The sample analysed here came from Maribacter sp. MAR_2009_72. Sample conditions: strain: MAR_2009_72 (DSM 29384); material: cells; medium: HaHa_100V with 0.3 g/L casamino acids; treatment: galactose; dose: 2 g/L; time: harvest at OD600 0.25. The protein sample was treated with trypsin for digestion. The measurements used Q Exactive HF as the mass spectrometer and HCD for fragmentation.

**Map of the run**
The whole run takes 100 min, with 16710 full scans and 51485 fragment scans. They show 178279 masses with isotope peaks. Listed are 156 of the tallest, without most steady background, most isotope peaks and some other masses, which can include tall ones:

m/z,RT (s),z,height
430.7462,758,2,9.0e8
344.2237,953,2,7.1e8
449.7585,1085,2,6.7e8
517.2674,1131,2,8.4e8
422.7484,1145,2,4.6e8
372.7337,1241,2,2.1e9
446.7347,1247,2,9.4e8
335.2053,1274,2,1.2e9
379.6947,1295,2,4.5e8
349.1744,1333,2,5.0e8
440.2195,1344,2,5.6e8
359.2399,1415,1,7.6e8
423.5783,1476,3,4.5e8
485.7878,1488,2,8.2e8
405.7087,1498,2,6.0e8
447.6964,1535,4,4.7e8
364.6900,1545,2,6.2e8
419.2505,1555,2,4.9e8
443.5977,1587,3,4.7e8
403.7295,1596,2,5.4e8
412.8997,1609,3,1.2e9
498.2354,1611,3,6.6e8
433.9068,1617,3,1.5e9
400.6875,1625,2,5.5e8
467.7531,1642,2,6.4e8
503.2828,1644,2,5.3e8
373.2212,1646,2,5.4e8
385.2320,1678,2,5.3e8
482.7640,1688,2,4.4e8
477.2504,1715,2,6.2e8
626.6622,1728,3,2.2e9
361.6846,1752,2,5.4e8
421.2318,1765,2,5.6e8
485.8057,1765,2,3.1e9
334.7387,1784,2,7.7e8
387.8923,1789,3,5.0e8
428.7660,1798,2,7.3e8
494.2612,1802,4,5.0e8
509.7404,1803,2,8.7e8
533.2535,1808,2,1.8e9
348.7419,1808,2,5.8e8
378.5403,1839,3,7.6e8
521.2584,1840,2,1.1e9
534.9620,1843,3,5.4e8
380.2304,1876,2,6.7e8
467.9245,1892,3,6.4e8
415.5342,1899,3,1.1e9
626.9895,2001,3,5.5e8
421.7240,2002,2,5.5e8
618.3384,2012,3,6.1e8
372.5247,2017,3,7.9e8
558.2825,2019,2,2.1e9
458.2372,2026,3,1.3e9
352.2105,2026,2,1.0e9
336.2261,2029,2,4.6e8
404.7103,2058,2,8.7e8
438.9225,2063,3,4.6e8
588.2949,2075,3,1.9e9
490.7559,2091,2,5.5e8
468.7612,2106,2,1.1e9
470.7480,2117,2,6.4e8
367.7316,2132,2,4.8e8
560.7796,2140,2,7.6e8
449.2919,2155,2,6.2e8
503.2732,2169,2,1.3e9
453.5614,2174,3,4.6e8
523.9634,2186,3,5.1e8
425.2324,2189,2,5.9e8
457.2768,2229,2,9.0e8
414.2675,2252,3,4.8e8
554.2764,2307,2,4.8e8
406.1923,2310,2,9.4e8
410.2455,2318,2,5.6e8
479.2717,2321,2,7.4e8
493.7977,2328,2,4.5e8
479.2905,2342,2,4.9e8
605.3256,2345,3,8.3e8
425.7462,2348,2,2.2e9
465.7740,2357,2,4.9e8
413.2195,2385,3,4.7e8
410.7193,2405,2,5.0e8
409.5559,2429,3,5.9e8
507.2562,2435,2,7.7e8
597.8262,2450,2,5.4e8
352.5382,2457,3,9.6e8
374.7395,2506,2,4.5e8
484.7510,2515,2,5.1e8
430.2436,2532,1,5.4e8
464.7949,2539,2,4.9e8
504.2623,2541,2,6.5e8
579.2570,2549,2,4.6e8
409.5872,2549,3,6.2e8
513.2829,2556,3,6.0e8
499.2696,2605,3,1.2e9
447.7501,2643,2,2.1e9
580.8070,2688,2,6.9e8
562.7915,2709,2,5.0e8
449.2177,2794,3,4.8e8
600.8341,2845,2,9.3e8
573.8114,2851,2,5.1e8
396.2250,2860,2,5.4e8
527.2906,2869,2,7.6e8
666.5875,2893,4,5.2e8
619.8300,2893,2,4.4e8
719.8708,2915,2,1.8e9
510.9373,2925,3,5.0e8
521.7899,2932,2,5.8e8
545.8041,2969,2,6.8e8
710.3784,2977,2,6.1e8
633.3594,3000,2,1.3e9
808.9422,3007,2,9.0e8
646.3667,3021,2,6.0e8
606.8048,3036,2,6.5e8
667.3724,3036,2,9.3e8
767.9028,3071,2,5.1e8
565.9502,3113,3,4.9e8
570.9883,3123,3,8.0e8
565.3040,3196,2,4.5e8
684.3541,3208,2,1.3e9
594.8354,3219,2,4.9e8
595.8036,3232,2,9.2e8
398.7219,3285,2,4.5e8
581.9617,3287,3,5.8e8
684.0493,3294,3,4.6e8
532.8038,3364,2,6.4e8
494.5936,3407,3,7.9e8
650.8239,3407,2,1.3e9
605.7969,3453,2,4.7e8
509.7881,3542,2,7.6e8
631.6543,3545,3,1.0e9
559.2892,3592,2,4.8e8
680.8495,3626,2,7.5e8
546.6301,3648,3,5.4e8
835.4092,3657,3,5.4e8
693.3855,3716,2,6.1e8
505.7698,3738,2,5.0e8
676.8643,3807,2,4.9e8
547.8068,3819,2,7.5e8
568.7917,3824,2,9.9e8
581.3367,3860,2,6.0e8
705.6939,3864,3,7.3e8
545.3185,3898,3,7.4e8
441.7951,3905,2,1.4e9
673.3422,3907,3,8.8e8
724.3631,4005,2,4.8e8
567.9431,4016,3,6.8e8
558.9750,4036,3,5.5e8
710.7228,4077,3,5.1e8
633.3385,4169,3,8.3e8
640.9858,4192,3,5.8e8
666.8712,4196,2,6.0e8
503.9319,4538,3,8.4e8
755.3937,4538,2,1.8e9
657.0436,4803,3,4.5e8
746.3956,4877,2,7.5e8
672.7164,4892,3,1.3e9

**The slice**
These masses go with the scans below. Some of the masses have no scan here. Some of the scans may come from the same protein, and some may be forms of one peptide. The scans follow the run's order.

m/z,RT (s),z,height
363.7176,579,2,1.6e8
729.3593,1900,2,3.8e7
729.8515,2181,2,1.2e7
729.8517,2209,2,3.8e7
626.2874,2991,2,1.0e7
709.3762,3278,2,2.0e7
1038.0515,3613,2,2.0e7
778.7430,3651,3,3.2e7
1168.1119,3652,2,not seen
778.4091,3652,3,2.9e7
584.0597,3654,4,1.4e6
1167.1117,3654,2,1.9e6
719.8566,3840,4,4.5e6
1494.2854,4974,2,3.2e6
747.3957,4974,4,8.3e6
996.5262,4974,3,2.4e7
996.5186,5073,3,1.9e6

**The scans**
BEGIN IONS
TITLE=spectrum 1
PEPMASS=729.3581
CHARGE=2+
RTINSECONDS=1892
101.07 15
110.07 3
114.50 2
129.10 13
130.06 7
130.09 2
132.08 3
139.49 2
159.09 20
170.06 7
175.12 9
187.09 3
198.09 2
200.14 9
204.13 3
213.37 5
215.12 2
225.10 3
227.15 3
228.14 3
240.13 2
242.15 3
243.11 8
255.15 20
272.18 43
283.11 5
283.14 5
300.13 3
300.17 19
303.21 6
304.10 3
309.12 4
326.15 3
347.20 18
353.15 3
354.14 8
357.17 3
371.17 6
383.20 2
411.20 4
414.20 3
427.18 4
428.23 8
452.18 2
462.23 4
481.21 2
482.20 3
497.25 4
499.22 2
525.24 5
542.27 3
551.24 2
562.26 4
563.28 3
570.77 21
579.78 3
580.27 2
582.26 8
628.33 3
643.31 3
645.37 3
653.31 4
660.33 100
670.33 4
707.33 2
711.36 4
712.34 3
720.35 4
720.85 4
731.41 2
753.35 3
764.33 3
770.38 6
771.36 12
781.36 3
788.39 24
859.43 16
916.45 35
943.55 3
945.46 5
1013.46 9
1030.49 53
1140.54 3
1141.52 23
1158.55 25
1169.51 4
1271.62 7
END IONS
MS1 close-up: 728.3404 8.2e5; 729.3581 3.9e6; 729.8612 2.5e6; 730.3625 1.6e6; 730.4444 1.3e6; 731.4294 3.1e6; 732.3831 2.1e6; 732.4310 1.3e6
Fragment assignments:
ion	m/z
imm. Q	101.07
imm. W	159.09
y1	175.12
int. LQ	242.15
int. QN	243.11
a2	272.18
b2	300.17
y3	347.20
int. QNGA	371.17
b3-NH3	411.20
b3	428.23
y4	462.23
b4-NH3	525.24
b4	542.27
y5	563.28
y11-H2O++	570.77
y11++	579.78
b5-NH3	582.26
y6-NH3	643.31
b6-NH3	653.31
y6	660.33
b6	670.33
p-H2O++	720.35
p-NH3++	720.85
y7-H2O	770.38
y7-NH3	771.36
b7-NH3	781.36
y7	788.39
y8	859.43
y9	916.45
y10-NH3	1013.46
y10	1030.49
y11-H2O	1140.54
y11-NH3	1141.52
y11	1158.55
y12	1271.62
Peptide candidates:
* WLQNGAQPTDTAR [99%]

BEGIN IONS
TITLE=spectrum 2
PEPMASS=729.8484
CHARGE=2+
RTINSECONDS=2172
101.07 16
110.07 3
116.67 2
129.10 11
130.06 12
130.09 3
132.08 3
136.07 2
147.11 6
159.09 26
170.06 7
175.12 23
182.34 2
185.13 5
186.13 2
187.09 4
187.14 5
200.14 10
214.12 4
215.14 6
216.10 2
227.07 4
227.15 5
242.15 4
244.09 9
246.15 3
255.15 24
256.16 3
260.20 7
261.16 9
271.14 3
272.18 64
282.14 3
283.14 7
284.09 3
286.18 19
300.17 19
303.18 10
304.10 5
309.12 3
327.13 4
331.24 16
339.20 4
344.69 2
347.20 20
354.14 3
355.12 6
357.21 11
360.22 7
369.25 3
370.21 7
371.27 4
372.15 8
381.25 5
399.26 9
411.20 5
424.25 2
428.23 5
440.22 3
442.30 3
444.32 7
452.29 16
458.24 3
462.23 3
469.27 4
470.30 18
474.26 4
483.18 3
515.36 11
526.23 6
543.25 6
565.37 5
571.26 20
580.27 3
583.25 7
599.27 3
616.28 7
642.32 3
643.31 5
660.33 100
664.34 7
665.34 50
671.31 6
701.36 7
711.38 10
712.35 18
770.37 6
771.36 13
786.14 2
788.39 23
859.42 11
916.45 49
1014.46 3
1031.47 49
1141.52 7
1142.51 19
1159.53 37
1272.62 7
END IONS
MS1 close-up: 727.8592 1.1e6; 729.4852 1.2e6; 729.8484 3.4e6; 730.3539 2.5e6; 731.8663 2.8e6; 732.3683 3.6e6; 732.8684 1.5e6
Against scan 1, this peptide measures about 0.98 Da heavier. Shared peaks include scan 1's b3, y1, y3, y4, y6, y7, y8 and y9. Shifted by that mass, divided by the ion's charge: scan 1's b4 to 543.25, b6 to 671.31, y10 to 1031.47, y11 to 1159.53, y11++ to 580.27.
Fragment assignments:
ion	m/z
imm. Q	101.07
imm. W	159.09
y1	175.12
int. QN(deam)-CO	216.10
int. LQ	242.15
int. QN(deam)	244.09
y2	246.15
a2	272.18
b2	300.17
y3	347.20
int. QN(deam)GA	372.15
b3-NH3	411.20
b3	428.23
y4	462.23
b4-NH3	526.23
b4	543.25
y11-H2O++	571.26
y11++	580.27
b5-NH3	583.25
y6-H2O	642.32
y6-NH3	643.31
y6	660.33
b6	671.31
y7-H2O	770.37
y7-NH3	771.36
y7	788.39
y8	859.42
y9	916.45
y10-NH3	1014.46
y10	1031.47
y11-H2O	1141.52
y11-NH3	1142.51
y11	1159.53
y12	1272.62
Peptide candidates:
* WLQN(deam)GAQPTDTAR [99%]

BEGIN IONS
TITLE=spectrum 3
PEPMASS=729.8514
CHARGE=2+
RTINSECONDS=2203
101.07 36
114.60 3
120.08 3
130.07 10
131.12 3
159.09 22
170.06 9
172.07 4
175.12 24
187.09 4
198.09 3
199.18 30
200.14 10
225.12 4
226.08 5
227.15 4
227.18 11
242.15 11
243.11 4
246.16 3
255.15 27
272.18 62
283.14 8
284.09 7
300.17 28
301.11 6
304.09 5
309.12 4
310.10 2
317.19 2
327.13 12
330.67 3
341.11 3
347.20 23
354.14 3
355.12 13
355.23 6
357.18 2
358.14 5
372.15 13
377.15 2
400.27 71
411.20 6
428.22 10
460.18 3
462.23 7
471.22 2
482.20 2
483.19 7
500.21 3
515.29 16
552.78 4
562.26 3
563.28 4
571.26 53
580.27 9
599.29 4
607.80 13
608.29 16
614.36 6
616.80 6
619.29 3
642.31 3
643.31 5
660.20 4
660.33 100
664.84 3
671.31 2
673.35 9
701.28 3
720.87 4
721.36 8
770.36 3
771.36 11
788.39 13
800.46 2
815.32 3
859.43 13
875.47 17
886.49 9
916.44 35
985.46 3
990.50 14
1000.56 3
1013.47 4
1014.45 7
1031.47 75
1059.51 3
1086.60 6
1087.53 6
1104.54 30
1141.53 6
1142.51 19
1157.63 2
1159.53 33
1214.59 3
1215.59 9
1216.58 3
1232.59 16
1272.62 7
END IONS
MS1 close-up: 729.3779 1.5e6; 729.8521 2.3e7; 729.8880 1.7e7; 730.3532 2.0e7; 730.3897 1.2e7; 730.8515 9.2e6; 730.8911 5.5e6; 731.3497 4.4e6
The same precursor as scan 2. Recurring here: that scan's y6, y7, y8, y9, y10, y11, y11++ and y12.
Fragment assignments:
ion	m/z
imm. Q	101.07
imm. W	159.09
y1	175.12
int. LQ	242.15
y2	246.16
a2	272.18
b2	300.17
int. QN(deam)G	301.11
y6++	330.67
y3	347.20
int. QN(deam)GA	372.15
b3-NH3	411.20
b3	428.22
y4	462.23
y5	563.28
y11-H2O++	571.26
y11++	580.27
y6-H2O	642.31
y6-NH3	643.31
y6	660.33
b6	671.31
y7-NH3	771.36
y7	788.39
y8	859.43
y9	916.44
y10-H2O	1013.47
y10-NH3	1014.45
y10	1031.47
y11-H2O	1141.53
y11-NH3	1142.51
y11	1159.53
y12	1272.62
Peptide candidates:
* WLQN(deam)GAQPTDTAR [99%]

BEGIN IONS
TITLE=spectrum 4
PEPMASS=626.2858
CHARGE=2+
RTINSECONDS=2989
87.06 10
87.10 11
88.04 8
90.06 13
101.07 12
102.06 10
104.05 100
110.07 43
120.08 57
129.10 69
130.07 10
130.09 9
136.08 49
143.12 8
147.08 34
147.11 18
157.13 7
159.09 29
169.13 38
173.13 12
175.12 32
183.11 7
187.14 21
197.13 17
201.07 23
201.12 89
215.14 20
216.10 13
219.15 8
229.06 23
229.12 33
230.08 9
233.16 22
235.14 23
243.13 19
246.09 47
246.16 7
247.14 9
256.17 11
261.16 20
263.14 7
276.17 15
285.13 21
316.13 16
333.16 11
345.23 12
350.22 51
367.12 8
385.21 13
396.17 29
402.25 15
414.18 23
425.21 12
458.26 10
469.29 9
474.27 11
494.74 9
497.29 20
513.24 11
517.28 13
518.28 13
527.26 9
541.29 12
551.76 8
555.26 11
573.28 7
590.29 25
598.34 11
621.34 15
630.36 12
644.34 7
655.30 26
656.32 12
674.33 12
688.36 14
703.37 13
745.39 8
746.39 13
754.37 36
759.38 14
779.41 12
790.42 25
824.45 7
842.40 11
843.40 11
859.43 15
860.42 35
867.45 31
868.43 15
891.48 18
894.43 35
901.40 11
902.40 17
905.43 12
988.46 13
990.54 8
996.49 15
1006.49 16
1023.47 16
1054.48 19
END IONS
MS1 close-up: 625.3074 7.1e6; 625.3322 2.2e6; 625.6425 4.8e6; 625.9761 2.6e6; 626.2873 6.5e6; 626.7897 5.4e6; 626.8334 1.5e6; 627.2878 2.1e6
Fragment assignments:
ion	m/z
imm. N	87.06
imm. D	88.04
y1	90.06
imm. E	102.06
imm. M	104.05
y2	147.08
imm. W	159.09
b2-NH3	229.06
b2	246.09
y3	333.16
int. SLKE	458.26
y9-H2O++	494.74
y10-H2O++	551.76
y5	590.29
y6	703.37
y7	790.42
b8-H2O	901.40
b8-NH3	902.40
y8	905.43
y9-H2O	988.46
y9	1006.49
Peptide candidates:
* MNTDSLKEWGA [99%]

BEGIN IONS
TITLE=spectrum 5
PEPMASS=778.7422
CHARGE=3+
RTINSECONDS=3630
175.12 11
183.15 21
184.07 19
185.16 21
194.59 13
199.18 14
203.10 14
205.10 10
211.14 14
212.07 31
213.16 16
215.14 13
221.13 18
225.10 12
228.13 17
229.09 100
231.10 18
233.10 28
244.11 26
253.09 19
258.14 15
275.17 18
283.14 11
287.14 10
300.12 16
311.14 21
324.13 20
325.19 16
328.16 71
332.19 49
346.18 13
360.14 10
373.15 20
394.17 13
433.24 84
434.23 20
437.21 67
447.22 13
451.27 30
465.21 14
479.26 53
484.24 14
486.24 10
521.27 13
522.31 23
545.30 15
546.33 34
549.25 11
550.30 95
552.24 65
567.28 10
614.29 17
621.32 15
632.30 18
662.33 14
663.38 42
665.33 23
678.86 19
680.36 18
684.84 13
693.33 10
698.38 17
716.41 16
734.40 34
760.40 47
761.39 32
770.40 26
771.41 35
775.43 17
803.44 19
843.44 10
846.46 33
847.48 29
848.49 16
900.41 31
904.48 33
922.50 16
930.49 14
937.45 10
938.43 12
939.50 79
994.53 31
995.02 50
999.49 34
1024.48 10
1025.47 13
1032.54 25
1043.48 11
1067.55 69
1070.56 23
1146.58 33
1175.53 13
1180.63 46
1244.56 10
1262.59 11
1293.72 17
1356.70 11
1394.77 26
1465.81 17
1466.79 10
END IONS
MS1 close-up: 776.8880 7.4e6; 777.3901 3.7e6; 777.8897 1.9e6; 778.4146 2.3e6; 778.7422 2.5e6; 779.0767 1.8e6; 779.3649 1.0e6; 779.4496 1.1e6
Fragment assignments:
ion	m/z
b2-NH3	212.07
b2	229.09
int. PSD	300.12
b3-NH3	311.14
int. VQP	325.19
b3	328.16
int. PSDLA	484.24
y7	716.41
y8	803.44
y9	904.48
y18-H2O++	930.49
y18++	939.50
y19-H2O++	994.53
y19-NH3++	995.02
y10	1067.55
y11	1180.63
y12	1293.72
y13	1394.77
y14	1465.81
Peptide candidates:
* NNVQPSDLATLIYTSGTTGRPK with an M+1 precursor [98%]

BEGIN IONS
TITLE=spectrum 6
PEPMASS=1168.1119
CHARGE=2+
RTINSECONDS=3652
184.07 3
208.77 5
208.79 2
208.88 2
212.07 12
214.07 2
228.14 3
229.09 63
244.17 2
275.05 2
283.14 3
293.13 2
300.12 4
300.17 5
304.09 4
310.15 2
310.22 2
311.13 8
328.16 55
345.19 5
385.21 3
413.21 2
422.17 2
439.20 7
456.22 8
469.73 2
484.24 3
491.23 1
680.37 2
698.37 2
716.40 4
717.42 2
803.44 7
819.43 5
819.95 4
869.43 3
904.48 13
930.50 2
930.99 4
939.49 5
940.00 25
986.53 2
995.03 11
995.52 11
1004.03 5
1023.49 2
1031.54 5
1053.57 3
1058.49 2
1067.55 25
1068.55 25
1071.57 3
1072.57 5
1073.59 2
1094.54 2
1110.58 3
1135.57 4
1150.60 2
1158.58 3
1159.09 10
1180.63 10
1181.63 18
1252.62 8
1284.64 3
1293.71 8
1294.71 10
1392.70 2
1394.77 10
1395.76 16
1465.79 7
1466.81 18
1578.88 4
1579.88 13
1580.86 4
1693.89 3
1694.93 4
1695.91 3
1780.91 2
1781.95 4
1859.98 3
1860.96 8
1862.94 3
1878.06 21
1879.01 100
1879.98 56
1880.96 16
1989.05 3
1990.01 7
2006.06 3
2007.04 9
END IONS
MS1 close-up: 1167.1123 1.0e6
Fragment assignments:
ion	m/z
b2-NH3	212.07
b2	229.09
y2	244.17
int. PSD	300.12
a3	300.17
b3-H2O	310.15
b3-NH3	311.13
b3	328.16
b4-NH3	439.20
b4	456.22
int. PSDLA	484.24
y7	716.40
y8	803.44
y9	904.48
y18-H2O++	930.50
y18-NH3++	930.99
y18++	939.49
y18++ iso1	940.00
y19-NH3++	995.03
b10-NH3	1023.49
y10	1067.55
y10 iso1	1068.55
b11-H2O	1135.57
p-NH3++	1158.58
p-NH3++ iso1	1159.09
y11	1180.63
y11 iso1	1181.63
y12	1293.71
y12 iso1	1294.71
y13	1394.77
y13 iso1	1395.76
y14	1465.79
y15	1578.88
y15 iso1	1579.88
y16	1693.89
y17	1780.91
y18-H2O	1859.98
y18-NH3	1860.96
y19-NH3	1989.05
y19	2006.06
y19 iso1	2007.04
Peptide candidates:
* NNVQPSDLATLIYTSGTTGRPK with an M+2 precursor [95%]

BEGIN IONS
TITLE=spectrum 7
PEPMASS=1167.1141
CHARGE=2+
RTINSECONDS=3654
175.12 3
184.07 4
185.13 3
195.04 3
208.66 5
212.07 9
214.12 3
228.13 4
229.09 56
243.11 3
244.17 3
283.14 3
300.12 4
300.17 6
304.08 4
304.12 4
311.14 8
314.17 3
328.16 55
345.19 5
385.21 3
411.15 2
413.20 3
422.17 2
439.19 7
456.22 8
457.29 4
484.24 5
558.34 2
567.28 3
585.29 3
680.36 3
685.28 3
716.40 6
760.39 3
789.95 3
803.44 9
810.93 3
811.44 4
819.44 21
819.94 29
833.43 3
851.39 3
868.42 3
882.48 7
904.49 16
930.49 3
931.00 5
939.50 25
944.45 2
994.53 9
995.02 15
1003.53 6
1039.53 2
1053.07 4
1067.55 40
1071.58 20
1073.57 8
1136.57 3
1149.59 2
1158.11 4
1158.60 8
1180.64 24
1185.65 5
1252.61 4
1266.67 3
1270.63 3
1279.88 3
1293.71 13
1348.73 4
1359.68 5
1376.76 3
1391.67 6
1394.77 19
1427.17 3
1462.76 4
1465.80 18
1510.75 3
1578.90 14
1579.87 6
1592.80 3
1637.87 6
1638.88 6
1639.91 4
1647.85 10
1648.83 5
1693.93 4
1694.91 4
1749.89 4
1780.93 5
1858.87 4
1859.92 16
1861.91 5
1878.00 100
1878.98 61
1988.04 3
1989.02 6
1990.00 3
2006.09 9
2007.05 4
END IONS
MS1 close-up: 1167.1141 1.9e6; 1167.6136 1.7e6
Fragment assignments:
ion	m/z
int. LA	185.13
b2-NH3	212.07
int. NV	214.12
int. VQ	228.13
b2	229.09
y2	244.17
int. PSD	300.12
a3	300.17
b3-NH3	311.14
b3	328.16
int. PSDL	413.20
b4-NH3	439.19
b4	456.22
y4	457.29
int. PSDLA	484.24
y5	558.34
int. PSDLAT	585.29
y7	716.40
y15++	789.95
y8	803.44
b8-NH3	851.39
b8	868.42
y9	904.49
y18-H2O++	930.49
y18-NH3++	931.00
y18++	939.50
y19-H2O++	994.53
y19-NH3++	995.02
y19++	1003.53
y20++	1053.07
y10	1067.55
b11-NH3	1136.57
p-H2O++	1158.11
p-NH3++	1158.60
y11	1180.64
b12	1266.67
y12	1293.71
y13-H2O	1376.76
y13	1394.77
y14	1465.80
y15	1578.90
y16	1693.93
y17	1780.93
b18-NH3	1859.92
y18	1878.00
y19-H2O	1988.04
y19-NH3	1989.02
y19	2006.09
Peptide candidates:
* NNVQPSDLATLIYTSGTTGRPK [99%]

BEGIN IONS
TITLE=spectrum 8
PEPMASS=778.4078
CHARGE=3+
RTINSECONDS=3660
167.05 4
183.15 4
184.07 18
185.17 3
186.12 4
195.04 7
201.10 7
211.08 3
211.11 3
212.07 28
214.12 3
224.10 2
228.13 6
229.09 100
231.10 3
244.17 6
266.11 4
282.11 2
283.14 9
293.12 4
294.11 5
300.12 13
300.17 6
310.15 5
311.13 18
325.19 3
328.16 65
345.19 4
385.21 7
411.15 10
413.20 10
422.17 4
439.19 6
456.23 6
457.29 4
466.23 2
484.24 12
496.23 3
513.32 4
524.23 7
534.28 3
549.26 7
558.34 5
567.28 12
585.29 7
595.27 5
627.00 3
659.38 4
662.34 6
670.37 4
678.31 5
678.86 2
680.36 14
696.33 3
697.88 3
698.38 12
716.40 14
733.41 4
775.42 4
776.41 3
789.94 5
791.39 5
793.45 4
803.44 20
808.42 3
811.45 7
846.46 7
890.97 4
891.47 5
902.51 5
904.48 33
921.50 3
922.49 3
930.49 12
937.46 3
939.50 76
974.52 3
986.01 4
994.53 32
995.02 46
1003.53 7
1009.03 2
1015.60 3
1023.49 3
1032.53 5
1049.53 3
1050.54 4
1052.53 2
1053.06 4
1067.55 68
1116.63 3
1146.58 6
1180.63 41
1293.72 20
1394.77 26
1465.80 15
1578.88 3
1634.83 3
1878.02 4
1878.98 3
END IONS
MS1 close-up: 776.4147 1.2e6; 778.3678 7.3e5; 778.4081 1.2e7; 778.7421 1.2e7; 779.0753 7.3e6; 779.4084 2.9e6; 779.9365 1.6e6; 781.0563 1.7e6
Same neutral mass as scan 7, at another charge and at about the same time. Shared peaks include that scan's y12, y13, y14, y15, y15++, y18++, y19++ and y20++.
Fragment assignments:
ion	m/z
int. NV-CO	186.12
a2	201.10
b2-H2O	211.08
b2-NH3	212.07
int. NV	214.12
int. VQ	228.13
b2	229.09
y2	244.17
int. PSD-H2O	282.11
int. PSD	300.12
a3	300.17
b3-H2O	310.15
b3-NH3	311.13
int. VQP	325.19
b3	328.16
int. PSDL	413.20
b4-NH3	439.19
y4	457.29
int. PSDLA	484.24
y10++	534.28
y5	558.34
int. PSDLAT	585.29
y6	659.38
y13++	697.88
y7	716.40
y14++	733.41
y15++	789.94
y8	803.44
y17++	890.97
y17++ iso1	891.47
y9	904.48
y18-H2O++	930.49
y18++	939.50
y19-H2O++	994.53
y19-NH3++	995.02
y19++	1003.53
y10-H2O	1049.53
y10-H2O iso1	1050.54
y20++	1053.06
y10	1067.55
y11	1180.63
y12	1293.72
y13	1394.77
y14	1465.80
y15	1578.88
Peptide candidates:
* NNVQPSDLATLIYTSGTTGRPK [99%]

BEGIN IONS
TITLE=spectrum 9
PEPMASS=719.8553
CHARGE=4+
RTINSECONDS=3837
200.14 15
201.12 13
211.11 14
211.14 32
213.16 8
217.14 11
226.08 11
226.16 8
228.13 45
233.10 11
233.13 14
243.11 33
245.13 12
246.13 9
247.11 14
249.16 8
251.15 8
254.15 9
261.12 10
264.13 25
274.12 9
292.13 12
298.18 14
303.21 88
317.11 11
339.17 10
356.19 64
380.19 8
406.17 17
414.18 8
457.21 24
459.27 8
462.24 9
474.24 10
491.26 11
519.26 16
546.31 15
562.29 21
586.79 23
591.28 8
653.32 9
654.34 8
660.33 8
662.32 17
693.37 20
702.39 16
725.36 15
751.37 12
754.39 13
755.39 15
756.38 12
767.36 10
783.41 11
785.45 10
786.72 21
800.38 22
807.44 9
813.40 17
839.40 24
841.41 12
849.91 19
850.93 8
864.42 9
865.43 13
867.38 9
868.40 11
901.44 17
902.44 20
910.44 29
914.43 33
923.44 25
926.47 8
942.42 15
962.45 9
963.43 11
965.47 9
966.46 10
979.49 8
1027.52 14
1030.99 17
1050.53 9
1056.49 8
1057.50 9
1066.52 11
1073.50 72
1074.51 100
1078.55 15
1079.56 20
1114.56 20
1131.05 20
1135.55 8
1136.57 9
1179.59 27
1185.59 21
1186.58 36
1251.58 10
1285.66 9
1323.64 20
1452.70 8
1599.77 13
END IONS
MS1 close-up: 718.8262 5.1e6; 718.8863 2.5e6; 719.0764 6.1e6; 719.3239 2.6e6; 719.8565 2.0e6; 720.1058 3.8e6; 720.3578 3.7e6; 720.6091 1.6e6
Fragment assignments:
ion	m/z
a2	200.14
int. LS	201.12
b2-NH3	211.11
int. PL	211.14
b2	228.13
int. YP-CO	233.13
int. NQ	243.11
int. HI	251.15
int. YP	261.12
int. QY-CO	264.13
int. QY	292.13
int. PLS	298.18
y2	303.21
b3-NH3	339.17
b3	356.19
int. EHI	380.19
int. NQY	406.17
int. FEH	414.18
a4	491.26
b4	519.26
y5	562.29
y11-H2O++	653.32
int. PLSSQF	660.33
y11++	662.32
y6	725.36
y20+++	786.72
y13++	800.38
y7	839.40
y14-NH3++	841.41
y14++	849.91
b23+++	901.44
y8	910.44
y15-H2O++	914.43
y15++	923.44
y17++	1030.99
y9	1073.50
y18++	1074.51
y19++	1131.05
y20++	1179.59
y10	1186.58
y11	1323.64
y12	1452.70
y13	1599.77
Peptide candidates:
* INQYPLSSQFVFEHIYANYSGDKR [99%]

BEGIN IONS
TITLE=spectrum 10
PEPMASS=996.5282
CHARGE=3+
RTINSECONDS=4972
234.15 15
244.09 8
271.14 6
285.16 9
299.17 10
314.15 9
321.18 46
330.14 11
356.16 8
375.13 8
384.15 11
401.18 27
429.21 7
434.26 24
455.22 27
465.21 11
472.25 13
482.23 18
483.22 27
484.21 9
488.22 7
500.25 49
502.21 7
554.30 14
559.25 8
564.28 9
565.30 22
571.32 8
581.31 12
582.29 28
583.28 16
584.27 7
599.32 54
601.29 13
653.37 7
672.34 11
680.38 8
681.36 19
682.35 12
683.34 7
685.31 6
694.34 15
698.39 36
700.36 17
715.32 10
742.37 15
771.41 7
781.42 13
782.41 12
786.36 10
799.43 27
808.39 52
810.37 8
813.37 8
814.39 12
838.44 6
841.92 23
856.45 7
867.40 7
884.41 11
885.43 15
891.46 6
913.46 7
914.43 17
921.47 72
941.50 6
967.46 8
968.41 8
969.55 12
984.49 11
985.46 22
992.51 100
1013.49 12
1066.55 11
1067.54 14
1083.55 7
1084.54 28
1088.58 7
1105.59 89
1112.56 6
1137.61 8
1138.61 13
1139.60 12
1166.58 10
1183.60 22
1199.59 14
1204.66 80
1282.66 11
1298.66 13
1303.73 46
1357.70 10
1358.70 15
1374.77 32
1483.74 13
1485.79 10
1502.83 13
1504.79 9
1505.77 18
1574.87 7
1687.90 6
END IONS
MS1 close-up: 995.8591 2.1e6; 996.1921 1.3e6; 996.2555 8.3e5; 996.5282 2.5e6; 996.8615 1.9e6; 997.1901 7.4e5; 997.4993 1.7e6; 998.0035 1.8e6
Fragment assignments:
ion	m/z
y2	234.15
int. NE	244.09
int. AQA	271.14
int. NAV	285.16
int. QAV	299.17
int. NAQ	314.15
y3	321.18
b4	330.14
int. NEM	375.13
b5	401.18
y4	434.26
a6	472.25
b6-H2O	482.23
b6-NH3	483.22
int. INEM	488.22
b6	500.25
y5	565.30
a7	571.32
b7-H2O	581.31
b7-NH3	582.29
b7	599.32
b8-NH3	681.36
y6	694.34
b8	698.39
b9-H2O	781.42
b9	799.43
y7	808.39
b10-H2O	838.44
b10	856.45
y8	921.47
y9	992.51
b12-H2O	1066.55
b12-NH3	1067.54
y10	1105.59
b13	1199.59
y11	1204.66
b14	1298.66
y12	1303.73
y13	1374.77
b16	1483.74
y14	1502.83
y16	1687.90
Peptide candidates:
* AGSNAVVVTGLDDVNAQAVVLAINEMLSSK with an M+2 precursor [99%]

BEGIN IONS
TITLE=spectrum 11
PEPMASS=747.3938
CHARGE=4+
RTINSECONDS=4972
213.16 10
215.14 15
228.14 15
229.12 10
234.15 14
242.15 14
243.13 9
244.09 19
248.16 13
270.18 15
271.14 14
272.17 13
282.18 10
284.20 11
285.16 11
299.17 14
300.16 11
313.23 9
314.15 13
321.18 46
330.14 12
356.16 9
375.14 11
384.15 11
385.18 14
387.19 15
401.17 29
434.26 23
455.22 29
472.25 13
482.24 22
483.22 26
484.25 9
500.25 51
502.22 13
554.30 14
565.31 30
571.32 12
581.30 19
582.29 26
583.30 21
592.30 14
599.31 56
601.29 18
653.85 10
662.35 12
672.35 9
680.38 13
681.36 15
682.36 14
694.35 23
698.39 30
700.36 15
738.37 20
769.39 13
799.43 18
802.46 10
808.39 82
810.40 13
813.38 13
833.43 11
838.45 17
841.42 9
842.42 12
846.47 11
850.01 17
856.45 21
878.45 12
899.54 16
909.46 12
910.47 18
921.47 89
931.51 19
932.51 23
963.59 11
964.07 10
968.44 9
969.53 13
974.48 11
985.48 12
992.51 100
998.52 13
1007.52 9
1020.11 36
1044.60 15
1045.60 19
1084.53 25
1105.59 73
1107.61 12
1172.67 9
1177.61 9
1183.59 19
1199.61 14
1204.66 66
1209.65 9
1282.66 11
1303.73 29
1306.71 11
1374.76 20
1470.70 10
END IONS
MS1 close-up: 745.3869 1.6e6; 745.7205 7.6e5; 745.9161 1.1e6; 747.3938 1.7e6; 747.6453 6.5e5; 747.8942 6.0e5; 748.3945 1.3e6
Fragment assignments:
ion	m/z
int. VL	213.16
int. IN	228.14
int. LD	229.12
y2	234.15
int. NE	244.09
int. AVV	270.18
int. VLA	284.20
int. NAV	285.16
int. QAV	299.17
int. NAQ	314.15
y3	321.18
b4	330.14
int. NEM	375.14
b5-NH3	384.15
int. NAQA	385.18
int. TGLD	387.19
y4	434.26
a6	472.25
b6-H2O	482.24
b6-NH3	483.22
b6	500.25
y5	565.31
a7	571.32
b7-H2O	581.30
b7-NH3	582.29
b7	599.31
b8-H2O	680.38
b8-NH3	681.36
y6	694.35
b8	698.39
b9	799.43
y7	808.39
b10-H2O	838.45
b10	856.45
y8	921.47
b11	969.53
y9	992.51
y10	1105.59
y11	1204.66
y12	1303.73
y13	1374.76
Peptide candidates:
* AGSNAVVVTGLDDVNAQAVVLAINEMLSSK with an M+1 precursor [60%]
* AGSNAVVVTGLDDVN(deam)AQAVVLAINEMLSSK [30%]
* AGSNAVVVTGLDDVNAQ(deam)AVVLAINEMLSSK [5%]
Either deamidation, or the instrument picked a heavier isotope.

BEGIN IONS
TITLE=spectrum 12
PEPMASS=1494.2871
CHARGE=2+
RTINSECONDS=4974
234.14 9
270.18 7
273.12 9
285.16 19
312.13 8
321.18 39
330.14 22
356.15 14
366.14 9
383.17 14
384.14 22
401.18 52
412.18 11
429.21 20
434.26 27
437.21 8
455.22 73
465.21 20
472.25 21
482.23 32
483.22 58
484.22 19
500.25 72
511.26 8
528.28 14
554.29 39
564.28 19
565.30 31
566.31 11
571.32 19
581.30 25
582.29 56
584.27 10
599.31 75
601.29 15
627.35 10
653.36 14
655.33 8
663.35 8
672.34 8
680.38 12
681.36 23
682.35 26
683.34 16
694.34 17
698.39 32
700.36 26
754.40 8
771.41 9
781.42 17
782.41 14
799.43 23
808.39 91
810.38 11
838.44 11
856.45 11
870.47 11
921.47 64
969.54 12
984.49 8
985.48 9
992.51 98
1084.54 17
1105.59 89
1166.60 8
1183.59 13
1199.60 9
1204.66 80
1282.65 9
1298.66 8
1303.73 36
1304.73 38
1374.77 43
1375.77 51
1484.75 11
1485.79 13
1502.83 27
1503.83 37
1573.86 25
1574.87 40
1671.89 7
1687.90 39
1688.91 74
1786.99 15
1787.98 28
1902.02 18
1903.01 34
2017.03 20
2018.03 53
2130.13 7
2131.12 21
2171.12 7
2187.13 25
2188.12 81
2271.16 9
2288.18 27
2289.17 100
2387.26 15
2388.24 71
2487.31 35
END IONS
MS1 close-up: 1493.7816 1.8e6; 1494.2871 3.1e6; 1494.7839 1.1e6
Fragment assignments:
ion	m/z
y2	234.14
int. AVV	270.18
int. SNA	273.12
int. NAV	285.16
b4-H2O	312.13
y3	321.18
b4	330.14
b5-H2O	383.17
b5	401.18
y4	434.26
a6	472.25
b6-H2O	482.23
b6-NH3	483.22
b6	500.25
y5	565.30
a7	571.32
b7-H2O	581.30
b7-NH3	582.29
b7	599.31
b8-H2O	680.38
b8-NH3	681.36
y6	694.34
b8	698.39
b9-H2O	781.42
b9-NH3	782.41
b9	799.43
y7	808.39
b10-H2O	838.44
b10	856.45
y8	921.47
b11	969.54
y9	992.51
y10	1105.59
b13	1199.60
y11	1204.66
b14	1298.66
y12	1303.73
y12 iso1	1304.73
y13	1374.77
y13 iso1	1375.77
p-NH3++	1484.75
y14-NH3	1485.79
y14	1502.83
y14 iso1	1503.83
y15	1573.86
y15 iso1	1574.87
y16	1687.90
y16 iso1	1688.91
y17	1786.99
y18	1902.02
y19	2017.03
y19 iso1	2018.03
y20	2130.13
y20 iso1	2131.12
y21	2187.13
y21 iso1	2188.12
y22-NH3	2271.16
y22	2288.18
y22 iso1	2289.17
y23	2387.26
Peptide candidates:
* AGSNAVVVTGLDDVNAQAVVLAINEMLSSK with an M+2 precursor [60%]
* AGSNAVVVTGLDDVN(deam)AQAVVLAINEMLSSK with an M+1 precursor [35%]
Either deamidation, or the instrument picked a heavier isotope.

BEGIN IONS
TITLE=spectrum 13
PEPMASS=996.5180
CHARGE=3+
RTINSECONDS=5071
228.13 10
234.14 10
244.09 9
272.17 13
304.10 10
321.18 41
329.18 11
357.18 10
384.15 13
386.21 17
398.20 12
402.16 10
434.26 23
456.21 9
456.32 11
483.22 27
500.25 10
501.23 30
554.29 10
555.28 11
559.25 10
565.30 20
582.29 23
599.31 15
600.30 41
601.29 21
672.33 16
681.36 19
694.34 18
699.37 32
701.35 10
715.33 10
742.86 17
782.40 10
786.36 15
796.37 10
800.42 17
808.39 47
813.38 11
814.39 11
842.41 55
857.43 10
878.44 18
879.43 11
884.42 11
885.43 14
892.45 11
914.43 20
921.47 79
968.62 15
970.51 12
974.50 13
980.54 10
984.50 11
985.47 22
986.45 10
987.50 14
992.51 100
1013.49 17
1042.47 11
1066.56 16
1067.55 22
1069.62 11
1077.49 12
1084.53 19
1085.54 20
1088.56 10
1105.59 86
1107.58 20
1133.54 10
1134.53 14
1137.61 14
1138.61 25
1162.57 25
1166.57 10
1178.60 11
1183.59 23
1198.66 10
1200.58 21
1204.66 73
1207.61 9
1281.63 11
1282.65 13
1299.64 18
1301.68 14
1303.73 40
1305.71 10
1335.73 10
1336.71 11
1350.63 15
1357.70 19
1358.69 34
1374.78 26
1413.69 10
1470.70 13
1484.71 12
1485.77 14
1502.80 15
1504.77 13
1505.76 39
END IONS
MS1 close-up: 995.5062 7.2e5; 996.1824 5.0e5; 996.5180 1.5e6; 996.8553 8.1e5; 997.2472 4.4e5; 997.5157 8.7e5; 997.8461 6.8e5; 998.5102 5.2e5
Fragment assignments:
ion	m/z
int. IN	228.13
y2	234.14
int. NE	244.09
y3	321.18
int. INE	357.18
b5-H2O	384.15
b5	402.16
y4	434.26
b6-H2O	483.22
b6	501.23
y5	565.30
b7-H2O	582.29
b7	600.30
b8-H2O	681.36
y6	694.34
b8	699.37
b9-H2O	782.40
b9	800.42
y7	808.39
b10	857.43
y8	921.47
y9-H2O	974.50
y9	992.51
b12-H2O	1067.55
b12	1085.54
y10-NH3	1088.56
y10	1105.59
b13	1200.58
y11	1204.66
b14-H2O	1281.63
b14	1299.64
y12	1303.73
y13	1374.78
b15	1413.69
b16	1484.71
Peptide candidates:
* AGSN(deam)AVVVTGLDDVNAQAVVLAINEMLSSK with an M+1 precursor [90%]

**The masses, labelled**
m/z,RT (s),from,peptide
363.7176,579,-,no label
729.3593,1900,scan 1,WLQNGAQPTDTAR
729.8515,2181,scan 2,WLQN(deam)GAQPTDTAR
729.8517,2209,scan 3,WLQN(deam)GAQPTDTAR
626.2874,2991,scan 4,MNTDSLKEWGA
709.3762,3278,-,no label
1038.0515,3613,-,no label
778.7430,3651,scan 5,NNVQPSDLATLIYTSGTTGRPK with an M+1 precursor
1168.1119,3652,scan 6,NNVQPSDLATLIYTSGTTGRPK with an M+2 precursor
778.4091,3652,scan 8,NNVQPSDLATLIYTSGTTGRPK
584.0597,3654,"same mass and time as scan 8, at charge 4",NNVQPSDLATLIYTSGTTGRPK
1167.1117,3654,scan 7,NNVQPSDLATLIYTSGTTGRPK
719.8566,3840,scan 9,INQYPLSSQFVFEHIYANYSGDKR
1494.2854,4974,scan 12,AGSNAVVVTGLDDVNAQAVVLAINEMLSSK with an M+2 precursor (uncertain)
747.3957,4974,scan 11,AGSNAVVVTGLDDVNAQAVVLAINEMLSSK with an M+1 precursor (uncertain)
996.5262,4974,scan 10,AGSNAVVVTGLDDVNAQAVVLAINEMLSSK with an M+2 precursor
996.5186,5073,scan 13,AGSN(deam)AVVVTGLDDVNAQAVVLAINEMLSSK with an M+1 precursor